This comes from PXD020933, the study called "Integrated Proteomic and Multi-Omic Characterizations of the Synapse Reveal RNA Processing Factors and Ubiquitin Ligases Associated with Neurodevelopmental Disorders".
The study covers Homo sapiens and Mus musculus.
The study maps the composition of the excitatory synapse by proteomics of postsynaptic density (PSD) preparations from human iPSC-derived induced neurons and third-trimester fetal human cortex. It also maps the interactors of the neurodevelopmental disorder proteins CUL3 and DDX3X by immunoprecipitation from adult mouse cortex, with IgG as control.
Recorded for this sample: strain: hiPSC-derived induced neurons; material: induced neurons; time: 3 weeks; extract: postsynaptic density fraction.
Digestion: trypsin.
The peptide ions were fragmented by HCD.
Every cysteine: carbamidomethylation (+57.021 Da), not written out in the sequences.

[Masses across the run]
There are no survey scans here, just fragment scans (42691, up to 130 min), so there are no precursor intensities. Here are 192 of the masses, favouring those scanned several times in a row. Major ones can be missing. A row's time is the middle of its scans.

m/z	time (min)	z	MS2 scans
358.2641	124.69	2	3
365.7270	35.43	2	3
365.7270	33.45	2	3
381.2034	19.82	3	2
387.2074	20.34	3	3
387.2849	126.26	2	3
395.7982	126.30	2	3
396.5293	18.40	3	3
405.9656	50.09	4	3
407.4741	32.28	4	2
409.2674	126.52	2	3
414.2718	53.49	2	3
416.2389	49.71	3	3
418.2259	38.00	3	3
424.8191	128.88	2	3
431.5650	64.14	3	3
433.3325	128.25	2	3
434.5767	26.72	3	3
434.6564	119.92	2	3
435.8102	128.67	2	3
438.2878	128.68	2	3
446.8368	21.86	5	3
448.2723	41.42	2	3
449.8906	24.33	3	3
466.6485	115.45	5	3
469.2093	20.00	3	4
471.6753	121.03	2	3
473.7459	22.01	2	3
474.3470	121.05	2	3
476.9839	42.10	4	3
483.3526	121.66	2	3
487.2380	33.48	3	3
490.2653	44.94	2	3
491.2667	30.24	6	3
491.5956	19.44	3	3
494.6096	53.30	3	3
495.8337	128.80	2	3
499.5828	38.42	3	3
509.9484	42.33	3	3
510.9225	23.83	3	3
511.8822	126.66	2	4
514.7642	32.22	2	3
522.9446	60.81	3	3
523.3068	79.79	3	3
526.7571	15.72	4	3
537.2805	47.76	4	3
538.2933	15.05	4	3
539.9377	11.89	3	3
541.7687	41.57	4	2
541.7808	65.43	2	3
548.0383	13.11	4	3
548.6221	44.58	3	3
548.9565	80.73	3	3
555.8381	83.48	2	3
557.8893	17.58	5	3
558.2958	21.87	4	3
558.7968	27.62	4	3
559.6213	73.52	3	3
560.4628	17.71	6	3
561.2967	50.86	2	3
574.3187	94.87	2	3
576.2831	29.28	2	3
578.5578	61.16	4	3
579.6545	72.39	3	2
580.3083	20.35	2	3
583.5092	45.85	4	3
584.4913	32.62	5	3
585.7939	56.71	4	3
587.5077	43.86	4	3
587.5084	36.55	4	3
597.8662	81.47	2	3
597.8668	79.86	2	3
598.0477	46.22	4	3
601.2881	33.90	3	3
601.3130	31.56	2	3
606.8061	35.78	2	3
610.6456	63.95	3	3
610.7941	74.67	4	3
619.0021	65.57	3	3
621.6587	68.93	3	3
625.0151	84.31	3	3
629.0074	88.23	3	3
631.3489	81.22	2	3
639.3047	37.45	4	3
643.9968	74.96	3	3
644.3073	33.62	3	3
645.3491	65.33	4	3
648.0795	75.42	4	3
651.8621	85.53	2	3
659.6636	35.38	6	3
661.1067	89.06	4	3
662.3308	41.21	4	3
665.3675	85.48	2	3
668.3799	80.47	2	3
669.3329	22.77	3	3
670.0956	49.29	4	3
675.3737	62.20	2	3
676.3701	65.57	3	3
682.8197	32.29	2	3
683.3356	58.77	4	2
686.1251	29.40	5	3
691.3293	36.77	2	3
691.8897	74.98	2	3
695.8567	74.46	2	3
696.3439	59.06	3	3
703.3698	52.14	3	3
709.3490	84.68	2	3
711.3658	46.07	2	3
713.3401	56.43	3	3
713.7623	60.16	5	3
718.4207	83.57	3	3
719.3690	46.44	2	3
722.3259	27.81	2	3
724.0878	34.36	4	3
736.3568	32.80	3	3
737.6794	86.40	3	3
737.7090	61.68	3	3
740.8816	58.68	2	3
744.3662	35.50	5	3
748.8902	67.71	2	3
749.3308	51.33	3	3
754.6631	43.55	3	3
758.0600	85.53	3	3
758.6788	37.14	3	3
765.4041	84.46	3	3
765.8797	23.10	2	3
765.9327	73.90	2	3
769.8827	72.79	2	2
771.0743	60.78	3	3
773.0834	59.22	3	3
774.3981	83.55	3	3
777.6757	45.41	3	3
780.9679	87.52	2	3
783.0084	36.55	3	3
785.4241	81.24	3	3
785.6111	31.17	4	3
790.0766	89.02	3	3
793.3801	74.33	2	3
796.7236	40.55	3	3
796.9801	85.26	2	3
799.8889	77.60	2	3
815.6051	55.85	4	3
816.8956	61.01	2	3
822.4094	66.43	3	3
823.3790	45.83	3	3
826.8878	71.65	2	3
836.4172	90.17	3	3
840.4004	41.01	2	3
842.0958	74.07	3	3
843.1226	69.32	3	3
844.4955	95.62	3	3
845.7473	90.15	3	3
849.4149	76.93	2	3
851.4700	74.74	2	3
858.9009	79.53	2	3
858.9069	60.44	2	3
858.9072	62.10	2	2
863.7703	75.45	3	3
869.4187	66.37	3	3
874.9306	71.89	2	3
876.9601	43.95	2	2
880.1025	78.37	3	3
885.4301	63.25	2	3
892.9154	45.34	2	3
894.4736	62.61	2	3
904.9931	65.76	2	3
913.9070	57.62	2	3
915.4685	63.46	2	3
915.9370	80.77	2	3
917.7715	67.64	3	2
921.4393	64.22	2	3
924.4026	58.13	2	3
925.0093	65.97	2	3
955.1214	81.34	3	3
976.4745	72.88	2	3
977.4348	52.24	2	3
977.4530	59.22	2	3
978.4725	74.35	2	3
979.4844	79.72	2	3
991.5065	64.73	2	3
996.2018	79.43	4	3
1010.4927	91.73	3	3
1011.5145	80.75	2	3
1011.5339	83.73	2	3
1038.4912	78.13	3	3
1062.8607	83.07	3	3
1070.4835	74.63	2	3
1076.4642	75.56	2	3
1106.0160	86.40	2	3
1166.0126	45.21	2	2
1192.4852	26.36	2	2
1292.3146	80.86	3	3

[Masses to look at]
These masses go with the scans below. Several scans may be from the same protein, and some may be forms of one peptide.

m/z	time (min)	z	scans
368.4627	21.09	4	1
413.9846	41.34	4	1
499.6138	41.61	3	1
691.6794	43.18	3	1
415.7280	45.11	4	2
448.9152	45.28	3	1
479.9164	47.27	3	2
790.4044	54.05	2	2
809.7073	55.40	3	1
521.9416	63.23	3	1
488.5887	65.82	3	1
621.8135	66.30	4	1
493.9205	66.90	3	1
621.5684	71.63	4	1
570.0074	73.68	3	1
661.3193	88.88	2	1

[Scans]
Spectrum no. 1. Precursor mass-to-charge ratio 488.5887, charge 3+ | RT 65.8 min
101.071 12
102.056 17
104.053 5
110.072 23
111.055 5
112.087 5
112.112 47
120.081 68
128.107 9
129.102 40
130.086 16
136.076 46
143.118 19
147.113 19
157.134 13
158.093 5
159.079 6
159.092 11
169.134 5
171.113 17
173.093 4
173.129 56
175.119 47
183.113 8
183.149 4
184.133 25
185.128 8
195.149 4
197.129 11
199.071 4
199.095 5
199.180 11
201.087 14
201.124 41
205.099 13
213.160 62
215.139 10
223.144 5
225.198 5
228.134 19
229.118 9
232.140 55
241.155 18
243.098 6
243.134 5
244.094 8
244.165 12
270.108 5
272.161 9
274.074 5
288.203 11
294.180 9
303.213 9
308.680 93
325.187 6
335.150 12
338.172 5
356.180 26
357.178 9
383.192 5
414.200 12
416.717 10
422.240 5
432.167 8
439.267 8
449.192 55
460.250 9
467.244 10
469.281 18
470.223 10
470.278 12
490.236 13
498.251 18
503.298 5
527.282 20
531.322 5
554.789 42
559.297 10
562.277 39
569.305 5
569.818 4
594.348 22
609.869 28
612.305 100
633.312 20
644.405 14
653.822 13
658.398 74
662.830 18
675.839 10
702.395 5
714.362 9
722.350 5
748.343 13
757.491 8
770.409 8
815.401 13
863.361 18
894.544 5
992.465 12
Interpreted peaks: 612.305 -> y10++; 308.680 -> y5++; 213.160 -> a2; 232.140 -> y2; 112.112 -> a1; 175.119 -> y1; 136.076 -> imm(Y); 554.789 -> y9++; 356.180 -> b3; 662.830 -> y11++; 498.251 -> y8++; 241.155 -> b2; 653.822 -> y11-H2O++; 815.401 -> y7-NH3; 559.297 -> b9++; 416.717 -> y7++; 714.362 -> y6-NH3; 338.172 -> b3-H2O; 112.087 -> imm(R-NH3); 223.144 -> b2-H2O; 243.134 -> y4-H2O++; 158.093 -> y1-NH3
Match: [Delta:H(2)C(2)]-ITDLYTDLRDGR (confidence 85%)
Protein: Spectrin beta chain, non-erythrocytic 1 (SPTBN1, Q01082)

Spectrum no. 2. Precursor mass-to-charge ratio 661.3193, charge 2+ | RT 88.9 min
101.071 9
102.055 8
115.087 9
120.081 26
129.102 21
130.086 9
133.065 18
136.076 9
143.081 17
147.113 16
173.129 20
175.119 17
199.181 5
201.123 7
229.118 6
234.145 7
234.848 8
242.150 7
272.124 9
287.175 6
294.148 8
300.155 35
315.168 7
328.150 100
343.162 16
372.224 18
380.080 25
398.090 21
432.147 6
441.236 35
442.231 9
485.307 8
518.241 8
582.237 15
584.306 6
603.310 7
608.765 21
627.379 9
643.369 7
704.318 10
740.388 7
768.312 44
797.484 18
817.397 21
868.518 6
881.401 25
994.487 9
Interpreted peaks: 328.150 -> b3; 768.312 -> y5; 441.236 -> b4; 300.155 -> a3; 881.401 -> y6; 817.397 -> y6-CH4SO; 129.102 -> y1-H2O; 147.113 -> y1; 582.237 -> y4; 704.318 -> y5-CH4SO; 130.086 -> y1-NH3; 994.487 -> y7; 101.071 -> imm(Q); 518.241 -> y4-CH4SO; 294.148 -> y2; 740.388 -> b6
Match: [Formyl]-DALLLWCQM[Oxidation]K (confidence 85%)
Protein: Spectrin beta chain, non-erythrocytic 1 (SPTBN1, Q01082) (or a close relative)

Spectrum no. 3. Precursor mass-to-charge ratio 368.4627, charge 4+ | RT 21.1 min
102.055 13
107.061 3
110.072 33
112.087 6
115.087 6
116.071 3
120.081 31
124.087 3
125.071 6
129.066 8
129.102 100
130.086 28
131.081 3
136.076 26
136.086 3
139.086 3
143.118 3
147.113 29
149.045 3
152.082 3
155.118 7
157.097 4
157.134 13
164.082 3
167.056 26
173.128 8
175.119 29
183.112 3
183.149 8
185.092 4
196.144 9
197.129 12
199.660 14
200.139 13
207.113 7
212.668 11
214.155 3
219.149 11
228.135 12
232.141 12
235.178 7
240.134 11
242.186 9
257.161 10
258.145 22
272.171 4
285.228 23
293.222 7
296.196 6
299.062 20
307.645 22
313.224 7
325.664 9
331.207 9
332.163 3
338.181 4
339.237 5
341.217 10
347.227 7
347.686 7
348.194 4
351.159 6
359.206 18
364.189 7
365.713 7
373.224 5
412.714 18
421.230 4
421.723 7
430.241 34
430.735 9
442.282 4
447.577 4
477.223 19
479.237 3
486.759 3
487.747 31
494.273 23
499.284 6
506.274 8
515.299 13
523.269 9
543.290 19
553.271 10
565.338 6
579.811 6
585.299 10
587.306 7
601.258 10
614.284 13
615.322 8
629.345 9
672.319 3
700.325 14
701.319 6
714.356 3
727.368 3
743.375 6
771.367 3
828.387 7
Interpreted peaks: 129.102 -> y1-H2O; 430.241 -> y7++; 487.747 -> y8++; 147.113 -> y1; 130.086 -> y1-NH3; 285.228 -> a3; 258.145 -> y2-NH3; 102.055 -> imm(E); 257.161 -> y2-H2O; 523.269 -> y9++; 242.186 -> b2; 615.322 -> y11++; 421.723 -> y7-NH3++; 313.224 -> b3; 365.713 -> y6++; 579.811 -> y10++; 296.196 -> b3-NH3; 112.087 -> imm(R-NH3); 421.230 -> y7-H2O++; 479.237 -> y8-NH3++
Match: IKALADEREAVQK (confidence 99%)
Protein: Spectrin beta chain, non-erythrocytic 1 (SPTBN1, Q01082) (or a close relative)
Likely co-fragmented peptide: TRDGLTPLHCAAR [z=4] - 175.119 -> y1; 477.223 -> y4; 543.290 -> b5; 614.284 -> y5; 727.368 -> y6

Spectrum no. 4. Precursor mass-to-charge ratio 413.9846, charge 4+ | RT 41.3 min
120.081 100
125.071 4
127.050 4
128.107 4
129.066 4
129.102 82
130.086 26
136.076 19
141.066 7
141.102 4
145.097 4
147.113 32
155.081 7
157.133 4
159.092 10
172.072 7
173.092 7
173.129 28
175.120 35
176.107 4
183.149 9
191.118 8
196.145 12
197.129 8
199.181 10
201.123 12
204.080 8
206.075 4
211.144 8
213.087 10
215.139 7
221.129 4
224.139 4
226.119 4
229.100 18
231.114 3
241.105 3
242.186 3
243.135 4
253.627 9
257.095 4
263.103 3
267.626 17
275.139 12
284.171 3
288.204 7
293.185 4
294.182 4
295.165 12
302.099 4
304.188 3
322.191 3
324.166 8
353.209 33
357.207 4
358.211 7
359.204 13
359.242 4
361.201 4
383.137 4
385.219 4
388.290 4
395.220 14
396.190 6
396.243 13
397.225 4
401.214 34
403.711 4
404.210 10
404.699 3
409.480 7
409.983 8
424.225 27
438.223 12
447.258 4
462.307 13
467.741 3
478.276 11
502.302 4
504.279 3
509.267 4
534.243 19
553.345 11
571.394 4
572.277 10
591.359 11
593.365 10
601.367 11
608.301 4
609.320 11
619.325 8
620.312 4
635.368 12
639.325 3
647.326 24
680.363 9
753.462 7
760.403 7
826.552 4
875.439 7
Interpreted peaks: 120.081 -> imm(F); 129.102 -> y1-H2O; 147.113 -> y1; 130.086 -> y1-NH3; 647.326 -> b5; 534.243 -> b4; 267.626 -> b4++; 438.223 -> b7++; 324.166 -> b5++; 211.144 -> y5+++; 875.439 -> b7; 409.480 -> parent-H2O++++; 760.403 -> b6; 447.258 -> y7++; 388.290 -> y3; 504.279 -> int(FDKL)
Match: [Formyl]-HRPDLIDFDKLKK (confidence 70%)
Protein: Spectrin beta chain, non-erythrocytic 1 (SPTBN1, Q01082), if the peptide is right

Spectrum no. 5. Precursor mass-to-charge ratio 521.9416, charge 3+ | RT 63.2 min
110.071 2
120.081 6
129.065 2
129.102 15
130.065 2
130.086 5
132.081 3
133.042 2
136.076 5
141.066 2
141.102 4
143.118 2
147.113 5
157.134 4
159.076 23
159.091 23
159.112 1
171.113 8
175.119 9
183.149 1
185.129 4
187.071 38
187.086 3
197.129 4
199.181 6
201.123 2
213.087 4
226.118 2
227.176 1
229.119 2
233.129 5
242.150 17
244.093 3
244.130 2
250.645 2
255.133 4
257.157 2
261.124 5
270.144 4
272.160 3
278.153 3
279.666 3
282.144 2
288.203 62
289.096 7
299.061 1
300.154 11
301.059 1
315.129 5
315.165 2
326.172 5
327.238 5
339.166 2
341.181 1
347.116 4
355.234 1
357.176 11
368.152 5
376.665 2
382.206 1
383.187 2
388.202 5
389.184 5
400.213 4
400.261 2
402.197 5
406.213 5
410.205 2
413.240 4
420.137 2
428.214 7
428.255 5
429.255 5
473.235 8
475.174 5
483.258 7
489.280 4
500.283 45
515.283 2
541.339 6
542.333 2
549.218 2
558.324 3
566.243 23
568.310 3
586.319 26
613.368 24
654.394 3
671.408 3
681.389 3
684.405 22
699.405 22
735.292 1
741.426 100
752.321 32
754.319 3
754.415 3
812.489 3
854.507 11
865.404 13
Interpreted peaks: 752.321 -> y5; 586.319 -> b6; 159.076 -> b2; 566.243 -> y4; 159.091 -> imm(W); 699.405 -> b7; 129.102 -> y1-H2O; 865.404 -> y6; 473.235 -> b5; 388.202 -> y3-H2O; 402.197 -> b4; 147.113 -> y1; 406.213 -> y3; 130.086 -> y1-NH3; 368.152 -> y5-NH3++; 475.174 -> int(WCQ); 261.124 -> y2-NH3; 389.184 -> y3-NH3; 270.144 -> b3-NH3; 413.240 -> int(DALL); 278.153 -> y2; 558.324 -> a6; 568.310 -> b6-H2O; 671.408 -> a7; 681.389 -> b7-H2O; 812.489 -> b8; 420.137 -> int(CQM); 376.665 -> y5++; 141.066 -> b2-H2O; 549.218 -> y4-NH3; 133.042 -> imm(C(cam)); 315.165 -> int(AKD); 735.292 -> y5-NH3
Match: SAKDALLLWCQMK (confidence 99%)
Protein: Spectrin beta chain, non-erythrocytic 1 (SPTBN1, Q01082) (or a close relative)
Likely co-fragmented peptide: DALGALPDLR [z=2] - 175.119 -> y1; 187.071 -> b2; 288.203 -> y2; 300.154 -> b3; 357.176 -> b4; 428.214 -> b5; 500.283 -> y4; 613.368 -> y5; 684.405 -> y6; 741.426 -> y7; 854.507 -> y8

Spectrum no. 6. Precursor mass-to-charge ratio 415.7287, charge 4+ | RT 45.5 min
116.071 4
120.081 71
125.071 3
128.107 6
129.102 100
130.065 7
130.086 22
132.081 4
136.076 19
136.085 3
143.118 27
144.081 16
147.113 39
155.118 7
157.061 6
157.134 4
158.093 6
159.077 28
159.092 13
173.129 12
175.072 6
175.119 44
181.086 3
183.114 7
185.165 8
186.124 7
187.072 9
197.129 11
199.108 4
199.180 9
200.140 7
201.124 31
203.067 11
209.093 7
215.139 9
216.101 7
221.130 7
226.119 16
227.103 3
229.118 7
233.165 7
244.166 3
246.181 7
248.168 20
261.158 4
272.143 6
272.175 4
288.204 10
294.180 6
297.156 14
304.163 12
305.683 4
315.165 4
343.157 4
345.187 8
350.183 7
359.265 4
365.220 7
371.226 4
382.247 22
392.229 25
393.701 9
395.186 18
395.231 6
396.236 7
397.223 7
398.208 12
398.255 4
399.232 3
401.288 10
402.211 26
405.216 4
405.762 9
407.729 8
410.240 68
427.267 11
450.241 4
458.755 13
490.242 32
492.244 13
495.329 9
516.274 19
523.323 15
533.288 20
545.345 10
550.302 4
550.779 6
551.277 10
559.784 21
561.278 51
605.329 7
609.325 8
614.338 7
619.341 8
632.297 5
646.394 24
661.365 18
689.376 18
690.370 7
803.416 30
Interpreted peaks: 410.240 -> b4-H2O; 561.278 -> y4; 175.119 -> y1; 490.242 -> y3; 803.416 -> y6; 159.077 -> a2; 402.211 -> y6++; 559.784 -> y9++; 516.274 -> y8++; 689.376 -> y5; 523.323 -> b5-H2O; 297.156 -> b3-H2O; 159.092 -> imm(W); 458.755 -> y7++; 304.163 -> y2; 427.267 -> int(INKA); 551.277 -> y9-NH3++; 187.072 -> b2; 393.701 -> y6-NH3++; 345.187 -> y5++; 158.093 -> y1-NH3; 550.779 -> y9-H2O++; 315.165 -> b3; 305.683 -> b6-H2O++; 450.241 -> y7-NH3++
Match: EGKLISDINKAWER with an M+1 precursor (confidence 99%)
Protein: Spectrin beta chain, non-erythrocytic 1 (SPTBN1, Q01082)

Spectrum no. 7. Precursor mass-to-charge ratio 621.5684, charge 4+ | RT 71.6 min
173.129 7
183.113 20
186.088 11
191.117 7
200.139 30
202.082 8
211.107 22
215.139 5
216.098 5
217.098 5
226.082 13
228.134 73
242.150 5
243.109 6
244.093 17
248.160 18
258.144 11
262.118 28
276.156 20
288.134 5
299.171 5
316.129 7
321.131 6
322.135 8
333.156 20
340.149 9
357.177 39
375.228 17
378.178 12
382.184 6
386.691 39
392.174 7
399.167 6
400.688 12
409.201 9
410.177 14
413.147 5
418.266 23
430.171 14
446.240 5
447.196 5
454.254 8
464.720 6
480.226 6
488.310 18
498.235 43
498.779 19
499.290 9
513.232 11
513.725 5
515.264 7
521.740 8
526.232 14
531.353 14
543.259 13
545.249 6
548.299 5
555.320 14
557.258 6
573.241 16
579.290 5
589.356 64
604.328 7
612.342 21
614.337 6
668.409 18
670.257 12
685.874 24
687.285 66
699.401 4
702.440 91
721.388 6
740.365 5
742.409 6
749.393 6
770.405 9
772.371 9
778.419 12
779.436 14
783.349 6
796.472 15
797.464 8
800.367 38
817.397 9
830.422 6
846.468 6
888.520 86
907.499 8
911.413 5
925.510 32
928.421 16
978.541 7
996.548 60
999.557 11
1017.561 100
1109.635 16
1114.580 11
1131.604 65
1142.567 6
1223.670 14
Interpreted peaks: 687.285 -> b6; 996.548 -> y9; 800.367 -> b7; 925.510 -> y8; 685.874 -> y12++; 418.266 -> y4; 612.342 -> y11++; 333.156 -> int(NAF); 498.779 -> y9++; 668.409 -> y6; 248.160 -> y2; 928.421 -> b8; 1109.635 -> y10; 573.241 -> b5; 796.472 -> y7; 410.177 -> b4; 555.320 -> y10++; 1223.670 -> y11; 779.436 -> y7-NH3; 531.353 -> y5; 778.419 -> y14++; 670.257 -> b6-NH3; 400.688 -> b7++; 513.232 -> b9-NH3++; 772.371 -> a7; 202.082 -> b2; 907.499 -> y8-H2O; 521.740 -> b9++; 454.254 -> y8-H2O++; 978.541 -> y9-H2O; 721.388 -> y13++; 557.258 -> b10++; 783.349 -> b7-NH3; 382.184 -> a4; 545.249 -> a5; 464.720 -> b8++; 299.171 -> int(NLA); 447.196 -> int(NAFN); 446.240 -> int(AFNL)
Match: SNAHYNLQNAFNLAEQHLGLTK (confidence 99%)
Protein: Spectrin beta chain, non-erythrocytic 1 (SPTBN1, Q01082)

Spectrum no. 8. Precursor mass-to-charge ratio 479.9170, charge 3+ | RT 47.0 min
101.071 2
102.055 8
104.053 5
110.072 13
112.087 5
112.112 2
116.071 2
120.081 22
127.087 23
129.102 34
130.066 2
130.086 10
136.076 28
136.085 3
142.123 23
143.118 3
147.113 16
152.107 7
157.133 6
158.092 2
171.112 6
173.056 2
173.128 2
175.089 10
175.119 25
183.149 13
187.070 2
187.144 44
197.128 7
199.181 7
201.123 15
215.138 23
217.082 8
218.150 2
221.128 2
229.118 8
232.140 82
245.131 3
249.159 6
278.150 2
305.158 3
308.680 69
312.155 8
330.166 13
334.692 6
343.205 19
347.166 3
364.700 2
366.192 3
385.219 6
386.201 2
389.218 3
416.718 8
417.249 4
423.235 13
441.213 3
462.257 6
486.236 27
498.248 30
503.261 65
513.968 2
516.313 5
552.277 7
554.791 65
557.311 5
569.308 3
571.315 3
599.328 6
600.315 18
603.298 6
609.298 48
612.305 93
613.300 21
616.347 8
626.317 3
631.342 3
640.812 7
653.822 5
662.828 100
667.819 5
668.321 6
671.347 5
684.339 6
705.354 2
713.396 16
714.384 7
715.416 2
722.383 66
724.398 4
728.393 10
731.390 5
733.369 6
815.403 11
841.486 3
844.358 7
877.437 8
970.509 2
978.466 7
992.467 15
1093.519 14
Against scan 1, the neutral mass is about 26.02 Da lighter. The peaks in common include scan 1's y1, y2, y5++, y7++, y8++, y9++, y10++ and y11++. Moved by the same mass: that scan's b2 to 215.138, b3 to 330.166.
Interpreted peaks: 662.828 -> y11++; 612.305 -> y10++; 232.140 -> y2; 308.680 -> y5++; 554.791 -> y9++; 187.144 -> a2; 498.248 -> y8++; 136.076 -> imm(Y); 175.119 -> y1; 215.138 -> b2; 201.123 -> int(DL-CO); 330.166 -> b3; 815.403 -> y7-NH3; 217.082 -> int(TD); 416.718 -> y7++; 229.118 -> int(DL); 616.347 -> y5; 312.155 -> b3-H2O; 978.466 -> y8-NH3; 197.128 -> b2-H2O; 603.298 -> y10-H2O++; 599.328 -> y5-NH3; 385.219 -> int(DLR); 112.087 -> imm(R-NH3); 653.822 -> y11-H2O++; 366.192 -> y6++; 347.166 -> y3; 158.092 -> y1-NH3; 173.056 -> int(DG)
Match: ITDLYTDLRDGR (confidence 99%)
Protein: Spectrin beta chain, non-erythrocytic 1 (SPTBN1, Q01082)

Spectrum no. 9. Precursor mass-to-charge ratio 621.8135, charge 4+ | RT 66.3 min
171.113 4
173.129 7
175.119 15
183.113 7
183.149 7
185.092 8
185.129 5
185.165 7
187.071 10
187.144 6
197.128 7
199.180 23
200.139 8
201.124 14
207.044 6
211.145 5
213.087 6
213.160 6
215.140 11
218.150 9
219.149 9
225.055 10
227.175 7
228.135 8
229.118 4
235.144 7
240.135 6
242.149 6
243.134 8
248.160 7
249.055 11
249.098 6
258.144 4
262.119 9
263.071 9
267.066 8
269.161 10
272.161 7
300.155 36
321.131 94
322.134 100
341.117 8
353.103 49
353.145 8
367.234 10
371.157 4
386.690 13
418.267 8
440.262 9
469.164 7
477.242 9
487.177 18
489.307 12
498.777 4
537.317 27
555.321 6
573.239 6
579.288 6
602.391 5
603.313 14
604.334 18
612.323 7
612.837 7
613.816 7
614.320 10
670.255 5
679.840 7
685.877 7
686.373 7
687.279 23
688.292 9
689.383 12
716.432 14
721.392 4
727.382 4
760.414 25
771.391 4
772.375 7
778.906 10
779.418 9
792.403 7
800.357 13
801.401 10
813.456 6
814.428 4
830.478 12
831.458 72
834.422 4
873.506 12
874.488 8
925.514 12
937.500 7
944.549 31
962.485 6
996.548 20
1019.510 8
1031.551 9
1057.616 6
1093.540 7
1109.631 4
Compared with scan 7, the neutral mass is about 0.98 Da heavier. The peaks in common include scan 7's y4, y8, y9, y9++, y10, y10++, y12++ and y13++. Moved by the same mass, divided by the ion's charge: that scan's y14++ to 778.906.
Interpreted peaks: 687.279 -> b6; 996.548 -> y9; 201.124 -> y4-NH3++; 800.357 -> b7; 925.514 -> y8; 778.906 -> y14++; 418.267 -> y4; 248.160 -> y2; 686.373 -> y12++ 13C; 685.877 -> y12++; 772.375 -> a7; 555.321 -> y10++; 573.239 -> b5; 670.255 -> b6-NH3; 1109.631 -> y10; 498.777 -> y9++; 721.392 -> y13++; 834.422 -> y15-NH3++
Match: SNAHYNLQN[Deamidated]AFNLAEQHLGLTK (confidence 65%); else SNAHYNLQNAFN[Deamidated]LAEQHLGLTK (confidence 20%)
Protein: Spectrin beta chain, non-erythrocytic 1 (SPTBN1, Q01082)

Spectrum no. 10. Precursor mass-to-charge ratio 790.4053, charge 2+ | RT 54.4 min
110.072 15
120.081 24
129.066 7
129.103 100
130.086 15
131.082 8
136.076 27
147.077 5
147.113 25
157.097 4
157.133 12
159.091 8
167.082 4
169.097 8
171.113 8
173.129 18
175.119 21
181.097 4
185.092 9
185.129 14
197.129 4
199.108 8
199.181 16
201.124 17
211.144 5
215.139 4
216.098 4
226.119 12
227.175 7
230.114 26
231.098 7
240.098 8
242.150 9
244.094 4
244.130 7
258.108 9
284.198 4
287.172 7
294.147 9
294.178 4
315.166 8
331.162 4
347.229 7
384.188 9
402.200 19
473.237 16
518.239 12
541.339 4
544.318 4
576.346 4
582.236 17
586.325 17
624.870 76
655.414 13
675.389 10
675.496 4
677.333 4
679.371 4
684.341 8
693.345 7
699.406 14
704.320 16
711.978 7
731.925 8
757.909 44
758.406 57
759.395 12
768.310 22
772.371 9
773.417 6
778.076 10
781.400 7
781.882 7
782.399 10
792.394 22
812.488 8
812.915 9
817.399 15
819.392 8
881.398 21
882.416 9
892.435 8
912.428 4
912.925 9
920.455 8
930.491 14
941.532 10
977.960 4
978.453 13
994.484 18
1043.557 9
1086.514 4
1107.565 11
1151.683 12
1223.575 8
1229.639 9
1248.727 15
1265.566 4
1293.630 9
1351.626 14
Against scan 5, this peptide measures about 15.99 Da heavier. Recurring here: scan 5's b4, b5, b6, b7, b8 and y1. Moved by the same mass: scan 5's y2 to 294.147, y4 to 582.236, y5 to 768.310, y6 to 881.398.
Interpreted peaks: 129.103 -> y1-H2O; 758.406 -> parent-CH4SO++; 147.113 -> y1; 768.310 -> y5; 881.398 -> y6; 402.200 -> b4; 994.484 -> y7; 586.325 -> b6; 582.236 -> y4; 473.237 -> b5; 704.320 -> y5-CH4SO; 130.086 -> y1-NH3; 817.399 -> y6-CH4SO; 930.491 -> y7-CH4SO; 699.406 -> b7; 518.239 -> y4-CH4SO; 1107.565 -> y8; 1293.630 -> y10; 1229.639 -> y10-CH4SO; 294.147 -> y2; 384.188 -> b4-H2O; 159.091 -> imm(W); 812.488 -> b8; 315.166 -> int(AKD); 131.082 -> a2; 781.882 -> parent-NH3++; 287.172 -> b3; 781.400 -> parent-H2O++
Match: SAKDALLLWCQM[Oxidation]K (confidence 99%)
Protein: Spectrin beta chain, non-erythrocytic 1 (SPTBN1, Q01082) (or a close relative)
Likely co-fragmented peptide: TQTPPLGQTPQLGLK [z=2] - 230.114 -> b2; 331.162 -> b3; 655.414 -> y6; 1151.683 -> y11; 1248.727 -> y12

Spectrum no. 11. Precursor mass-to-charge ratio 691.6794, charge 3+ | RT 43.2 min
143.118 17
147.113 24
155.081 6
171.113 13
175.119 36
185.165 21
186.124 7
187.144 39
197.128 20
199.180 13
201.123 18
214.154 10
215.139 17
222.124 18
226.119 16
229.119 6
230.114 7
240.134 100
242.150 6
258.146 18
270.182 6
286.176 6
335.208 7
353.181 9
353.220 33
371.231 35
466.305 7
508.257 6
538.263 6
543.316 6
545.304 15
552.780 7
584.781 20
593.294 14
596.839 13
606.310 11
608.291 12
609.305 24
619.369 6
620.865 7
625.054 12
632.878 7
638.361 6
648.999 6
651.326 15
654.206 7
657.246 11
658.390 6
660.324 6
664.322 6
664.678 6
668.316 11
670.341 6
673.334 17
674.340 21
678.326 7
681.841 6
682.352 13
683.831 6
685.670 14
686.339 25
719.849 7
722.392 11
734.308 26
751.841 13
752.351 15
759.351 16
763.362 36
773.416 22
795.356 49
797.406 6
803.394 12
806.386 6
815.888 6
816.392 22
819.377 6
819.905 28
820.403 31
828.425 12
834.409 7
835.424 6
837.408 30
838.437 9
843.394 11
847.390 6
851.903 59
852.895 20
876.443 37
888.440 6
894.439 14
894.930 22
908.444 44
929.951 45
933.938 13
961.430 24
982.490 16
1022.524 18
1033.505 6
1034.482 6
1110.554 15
Interpreted peaks: 240.134 -> b2-H2O; 851.903 -> y15++; 795.356 -> y14++; 908.444 -> y16++; 187.144 -> int(LT-CO); 876.443 -> b16++; 763.362 -> y14-CH4SO++; 175.119 -> y1; 371.231 -> b3; 353.220 -> b3-H2O; 820.403 -> y7-NH3; 837.408 -> y7; 819.905 -> y15-CH4SO++; 609.305 -> y5; 773.416 -> b7; 584.781 -> y10-NH3++; 197.128 -> int(LT-H2O); 258.146 -> b2; 1022.524 -> y9; 201.123 -> int(LS); 215.139 -> int(LT); 545.304 -> y5-CH4SO; 593.294 -> y10++; 685.670 -> parent-H2O+++; 751.841 -> y13++; 843.394 -> y15-NH3++; 722.392 -> y6; 353.181 -> y6-NH3++; 719.849 -> y13-CH4SO++; 186.124 -> int(GK); 466.305 -> b4-H2O; 229.119 -> int(DL); 508.257 -> y4; 1034.482 -> b9-NH3; 286.176 -> b5++; 658.390 -> b6; 888.440 -> b8
Match: EKILSSDDYGKDLTSVM[Oxidation]R (confidence 99%)
Protein: Spectrin beta chain, non-erythrocytic 1 (SPTBN1, Q01082)

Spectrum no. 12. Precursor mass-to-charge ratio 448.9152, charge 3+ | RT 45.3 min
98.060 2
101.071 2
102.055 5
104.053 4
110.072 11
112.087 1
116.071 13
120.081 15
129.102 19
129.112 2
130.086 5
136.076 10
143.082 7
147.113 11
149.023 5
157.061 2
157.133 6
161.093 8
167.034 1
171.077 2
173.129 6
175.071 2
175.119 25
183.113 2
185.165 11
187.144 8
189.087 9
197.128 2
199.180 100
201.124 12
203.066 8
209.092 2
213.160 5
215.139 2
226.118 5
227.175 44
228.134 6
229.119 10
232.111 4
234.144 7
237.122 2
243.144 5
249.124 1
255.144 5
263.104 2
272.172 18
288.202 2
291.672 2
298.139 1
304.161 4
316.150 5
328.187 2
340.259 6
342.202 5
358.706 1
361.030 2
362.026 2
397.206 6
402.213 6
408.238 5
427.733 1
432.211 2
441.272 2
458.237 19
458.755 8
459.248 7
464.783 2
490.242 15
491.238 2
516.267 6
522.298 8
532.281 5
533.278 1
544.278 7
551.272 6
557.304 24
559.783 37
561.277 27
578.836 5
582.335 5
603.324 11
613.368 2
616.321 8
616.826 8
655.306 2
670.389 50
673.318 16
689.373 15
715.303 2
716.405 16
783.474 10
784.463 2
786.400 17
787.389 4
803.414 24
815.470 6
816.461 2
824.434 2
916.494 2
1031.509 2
Interpreted peaks: 199.180 -> a2; 227.175 -> b2; 559.783 -> y9++; 561.277 -> y4; 175.119 -> y1; 803.414 -> y6; 490.242 -> y3; 689.373 -> y5; 616.826 -> y10++ 13C; 458.755 -> y7++; 616.321 -> y10++; 551.272 -> y9-NH3++; 402.213 -> y6++; 516.267 -> y8++; 316.150 -> int(ISD); 102.055 -> imm(E); 304.161 -> y2; 916.494 -> y7; 784.463 -> b7; 298.139 -> int(ISD-H2O); 112.087 -> imm(R-NH3)
Match: LISDINKAWER (confidence 99%)
Protein: Spectrin beta chain, non-erythrocytic 1 (SPTBN1, Q01082) (or a close relative)
Likely co-fragmented peptide: ILLVGEPR [z=2] - 272.172 -> y2; 340.259 -> b3; 458.237 -> y4; 557.304 -> y5; 670.389 -> y6; 783.474 -> y7

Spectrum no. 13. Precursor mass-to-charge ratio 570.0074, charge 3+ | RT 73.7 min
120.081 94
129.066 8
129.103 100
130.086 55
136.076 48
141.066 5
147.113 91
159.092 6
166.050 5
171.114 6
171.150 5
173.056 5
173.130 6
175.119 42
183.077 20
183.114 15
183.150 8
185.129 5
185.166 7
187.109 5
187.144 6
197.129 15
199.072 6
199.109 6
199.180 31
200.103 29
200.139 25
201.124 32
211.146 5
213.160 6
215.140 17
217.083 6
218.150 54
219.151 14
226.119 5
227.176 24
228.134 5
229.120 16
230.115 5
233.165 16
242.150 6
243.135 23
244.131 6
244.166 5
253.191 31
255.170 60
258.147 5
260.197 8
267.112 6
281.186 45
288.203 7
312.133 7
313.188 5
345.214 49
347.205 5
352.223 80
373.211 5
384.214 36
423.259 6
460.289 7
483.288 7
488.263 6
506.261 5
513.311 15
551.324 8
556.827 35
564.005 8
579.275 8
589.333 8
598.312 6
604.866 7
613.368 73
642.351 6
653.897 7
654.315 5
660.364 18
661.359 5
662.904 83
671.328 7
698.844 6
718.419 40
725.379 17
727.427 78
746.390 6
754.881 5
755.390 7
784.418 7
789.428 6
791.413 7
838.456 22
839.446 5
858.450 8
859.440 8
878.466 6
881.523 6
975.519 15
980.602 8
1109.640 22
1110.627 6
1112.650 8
Interpreted peaks: 129.103 -> y1-H2O; 147.113 -> y1; 662.904 -> y12++; 727.427 -> y13++; 613.368 -> y11++; 255.170 -> b2; 130.086 -> y1-NH3; 345.214 -> y3; 718.419 -> y13-H2O++; 384.214 -> b3; 556.827 -> y10++; 227.176 -> a2; 513.311 -> y9++; 1112.650 -> y10; 564.005 -> parent-H2O+++; 653.897 -> y12-H2O++; 483.288 -> b4; 258.147 -> int(LSG)
Match: [Formyl]-LLEVLSGERLPKPTK (confidence 80%)
Protein: Spectrin beta chain, non-erythrocytic 1 (SPTBN1, Q01082), if the peptide is right

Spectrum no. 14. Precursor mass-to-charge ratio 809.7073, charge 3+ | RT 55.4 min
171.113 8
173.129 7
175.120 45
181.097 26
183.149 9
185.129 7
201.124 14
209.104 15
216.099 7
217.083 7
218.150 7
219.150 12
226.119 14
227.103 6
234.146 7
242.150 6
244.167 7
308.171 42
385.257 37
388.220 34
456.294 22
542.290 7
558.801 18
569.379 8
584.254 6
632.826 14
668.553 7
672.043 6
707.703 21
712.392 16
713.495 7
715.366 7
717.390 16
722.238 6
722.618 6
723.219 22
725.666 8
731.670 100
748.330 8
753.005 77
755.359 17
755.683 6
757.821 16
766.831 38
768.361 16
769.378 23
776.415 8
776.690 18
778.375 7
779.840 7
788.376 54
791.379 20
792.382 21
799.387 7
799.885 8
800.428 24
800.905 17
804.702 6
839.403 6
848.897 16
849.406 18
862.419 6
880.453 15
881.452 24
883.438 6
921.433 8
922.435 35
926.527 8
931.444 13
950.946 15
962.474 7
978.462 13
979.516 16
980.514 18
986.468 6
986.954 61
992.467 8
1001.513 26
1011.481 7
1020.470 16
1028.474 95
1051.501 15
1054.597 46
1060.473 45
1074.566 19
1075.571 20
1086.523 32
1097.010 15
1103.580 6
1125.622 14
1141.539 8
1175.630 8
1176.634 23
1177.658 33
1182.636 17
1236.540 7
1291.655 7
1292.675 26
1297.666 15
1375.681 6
Interpreted peaks: 1028.474 -> y16-CH4SO++; 753.005 -> y17+++; 986.954 -> y15++; 788.376 -> parent-CH4SO+++; 175.120 -> y1; 1060.473 -> y16++; 308.171 -> b3; 922.435 -> y14++; 558.801 -> y9++; 849.406 -> y13++ 13C; 848.897 -> y13++; 171.113 -> b2; 584.254 -> b5
Match: VAHM[Oxidation]EFCYQELCQLAAERR (confidence 90%)
Protein: Spectrin beta chain, non-erythrocytic 1 (SPTBN1, Q01082)

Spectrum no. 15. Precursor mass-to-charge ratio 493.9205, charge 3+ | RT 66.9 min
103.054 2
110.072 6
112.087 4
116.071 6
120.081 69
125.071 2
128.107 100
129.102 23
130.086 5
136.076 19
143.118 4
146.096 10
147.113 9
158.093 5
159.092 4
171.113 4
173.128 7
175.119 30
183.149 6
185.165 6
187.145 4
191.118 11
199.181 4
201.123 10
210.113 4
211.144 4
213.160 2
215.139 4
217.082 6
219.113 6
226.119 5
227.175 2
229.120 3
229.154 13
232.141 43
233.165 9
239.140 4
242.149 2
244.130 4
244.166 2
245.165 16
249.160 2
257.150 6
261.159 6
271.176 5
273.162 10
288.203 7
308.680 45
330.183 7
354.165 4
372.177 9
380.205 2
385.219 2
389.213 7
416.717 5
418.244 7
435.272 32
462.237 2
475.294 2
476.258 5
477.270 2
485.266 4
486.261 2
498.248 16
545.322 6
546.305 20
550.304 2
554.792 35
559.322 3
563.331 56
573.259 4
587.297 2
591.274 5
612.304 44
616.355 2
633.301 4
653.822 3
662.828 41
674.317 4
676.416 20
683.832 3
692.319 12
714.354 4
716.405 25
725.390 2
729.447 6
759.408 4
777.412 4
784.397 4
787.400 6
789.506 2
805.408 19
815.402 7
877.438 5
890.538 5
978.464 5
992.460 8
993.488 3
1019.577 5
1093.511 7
Compared with scan 8, the neutral mass is about 42.01 Da heavier. Recurring here: scan 8's y2, y5, y5++, y7++, y8++, y9++, y10++ and y11++. Shifted by that mass: scan 8's b2 to 257.150, b3 to 372.177.
Interpreted peaks: 128.107 -> a1; 308.680 -> y5++; 612.304 -> y10++; 232.141 -> y2; 662.828 -> y11++; 554.792 -> y9++; 175.119 -> y1; 136.076 -> imm(Y); 498.248 -> y8++; 229.154 -> a2; 201.123 -> int(DL-CO); 372.177 -> b3; 815.402 -> y7-NH3; 257.150 -> b2; 217.082 -> int(TD); 158.093 -> y1-NH3; 978.464 -> y8-NH3; 416.717 -> y7++; 112.087 -> imm(R-NH3); 485.266 -> b4; 354.165 -> b3-H2O; 714.354 -> y6-NH3; 239.140 -> b2-H2O; 653.822 -> y11-H2O++; 229.120 -> int(DL); 385.219 -> int(DLR); 616.355 -> y5
Match: [Acetyl]-ITDLYTDLRDGR (confidence 85%)
Protein: Spectrin beta chain, non-erythrocytic 1 (SPTBN1, Q01082)

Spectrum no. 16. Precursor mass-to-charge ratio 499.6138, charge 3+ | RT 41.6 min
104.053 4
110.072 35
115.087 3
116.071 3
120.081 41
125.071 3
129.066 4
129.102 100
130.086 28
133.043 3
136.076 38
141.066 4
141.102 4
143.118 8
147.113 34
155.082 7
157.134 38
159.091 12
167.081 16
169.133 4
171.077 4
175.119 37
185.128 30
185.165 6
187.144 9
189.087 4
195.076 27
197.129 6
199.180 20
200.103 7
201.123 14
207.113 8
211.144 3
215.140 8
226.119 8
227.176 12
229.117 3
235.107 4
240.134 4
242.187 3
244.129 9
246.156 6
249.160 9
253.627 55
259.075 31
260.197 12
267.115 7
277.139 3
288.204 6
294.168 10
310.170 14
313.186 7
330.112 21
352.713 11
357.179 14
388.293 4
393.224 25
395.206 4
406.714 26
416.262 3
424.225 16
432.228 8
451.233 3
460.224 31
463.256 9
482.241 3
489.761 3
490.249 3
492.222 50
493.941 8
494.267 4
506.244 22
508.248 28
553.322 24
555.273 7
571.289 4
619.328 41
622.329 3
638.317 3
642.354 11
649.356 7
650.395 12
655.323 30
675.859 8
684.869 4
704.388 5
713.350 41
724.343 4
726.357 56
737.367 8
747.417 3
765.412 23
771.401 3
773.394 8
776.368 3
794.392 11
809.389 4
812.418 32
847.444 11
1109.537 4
Interpreted peaks: 129.102 -> y1-H2O; 253.627 -> b4++; 619.328 -> b5; 120.081 -> imm(F); 110.072 -> imm(H); 147.113 -> y1; 130.086 -> y1-NH3; 765.412 -> y6; 506.244 -> b4; 424.225 -> b7++; 310.170 -> b5++; 260.197 -> y2; 650.395 -> y5; 847.444 -> b7; 294.168 -> b2; 493.941 -> parent-NH3+++; 675.859 -> b11++; 555.273 -> b9++; 1109.537 -> b9; 388.293 -> y3; 277.139 -> b2-NH3; 242.187 -> y2-H2O
Match: HRPDLIDFDKLK (confidence 99%)
Protein: Spectrin beta chain, non-erythrocytic 1 (SPTBN1, Q01082) (or a close relative)

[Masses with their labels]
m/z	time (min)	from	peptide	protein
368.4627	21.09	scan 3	IKALADEREAVQK	SPTBN1 (or a close relative)
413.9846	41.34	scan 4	[Formyl]-HRPDLIDFDKLKK (uncertain)	SPTBN1, if the peptide is right
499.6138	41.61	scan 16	HRPDLIDFDKLK	SPTBN1 (or a close relative)
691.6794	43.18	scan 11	EKILSSDDYGKDLTSVM[Oxidation]R	SPTBN1
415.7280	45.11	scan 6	EGKLISDINKAWER with an M+1 precursor	SPTBN1
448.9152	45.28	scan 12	LISDINKAWER	SPTBN1 (or a close relative)
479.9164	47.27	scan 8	ITDLYTDLRDGR	SPTBN1
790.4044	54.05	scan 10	SAKDALLLWCQM[Oxidation]K	SPTBN1 (or a close relative)
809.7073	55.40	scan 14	VAHM[Oxidation]EFCYQELCQLAAERR	SPTBN1
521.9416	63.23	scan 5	SAKDALLLWCQMK	SPTBN1 (or a close relative)
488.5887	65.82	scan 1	[Delta:H(2)C(2)]-ITDLYTDLRDGR	SPTBN1
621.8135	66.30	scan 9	SNAHYNLQN[Deamidated]AFNLAEQHLGLTK (site uncertain)	SPTBN1
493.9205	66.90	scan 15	[Acetyl]-ITDLYTDLRDGR	SPTBN1
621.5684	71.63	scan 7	SNAHYNLQNAFNLAEQHLGLTK	SPTBN1
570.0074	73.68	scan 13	[Formyl]-LLEVLSGERLPKPTK (uncertain)	SPTBN1, if the peptide is right
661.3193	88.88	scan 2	[Formyl]-DALLLWCQM[Oxidation]K	SPTBN1 (or a close relative)

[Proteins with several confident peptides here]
- Scans 1, 2, 3, 5, 6, 7, 8, 9, 10, 11, 12, 14, 15 and 16: 10 peptides of Spectrin beta chain, non-erythrocytic 1 (SPTBN1, Q01082). These scans cover residues 45-57, 75-86, 174-186, 215-226, 228-249, 385-398, 613-631 and 658-675 of its 2364 residues. 5 of the peptides could also come from a close relative. Scans 4 and 13 may belong here too.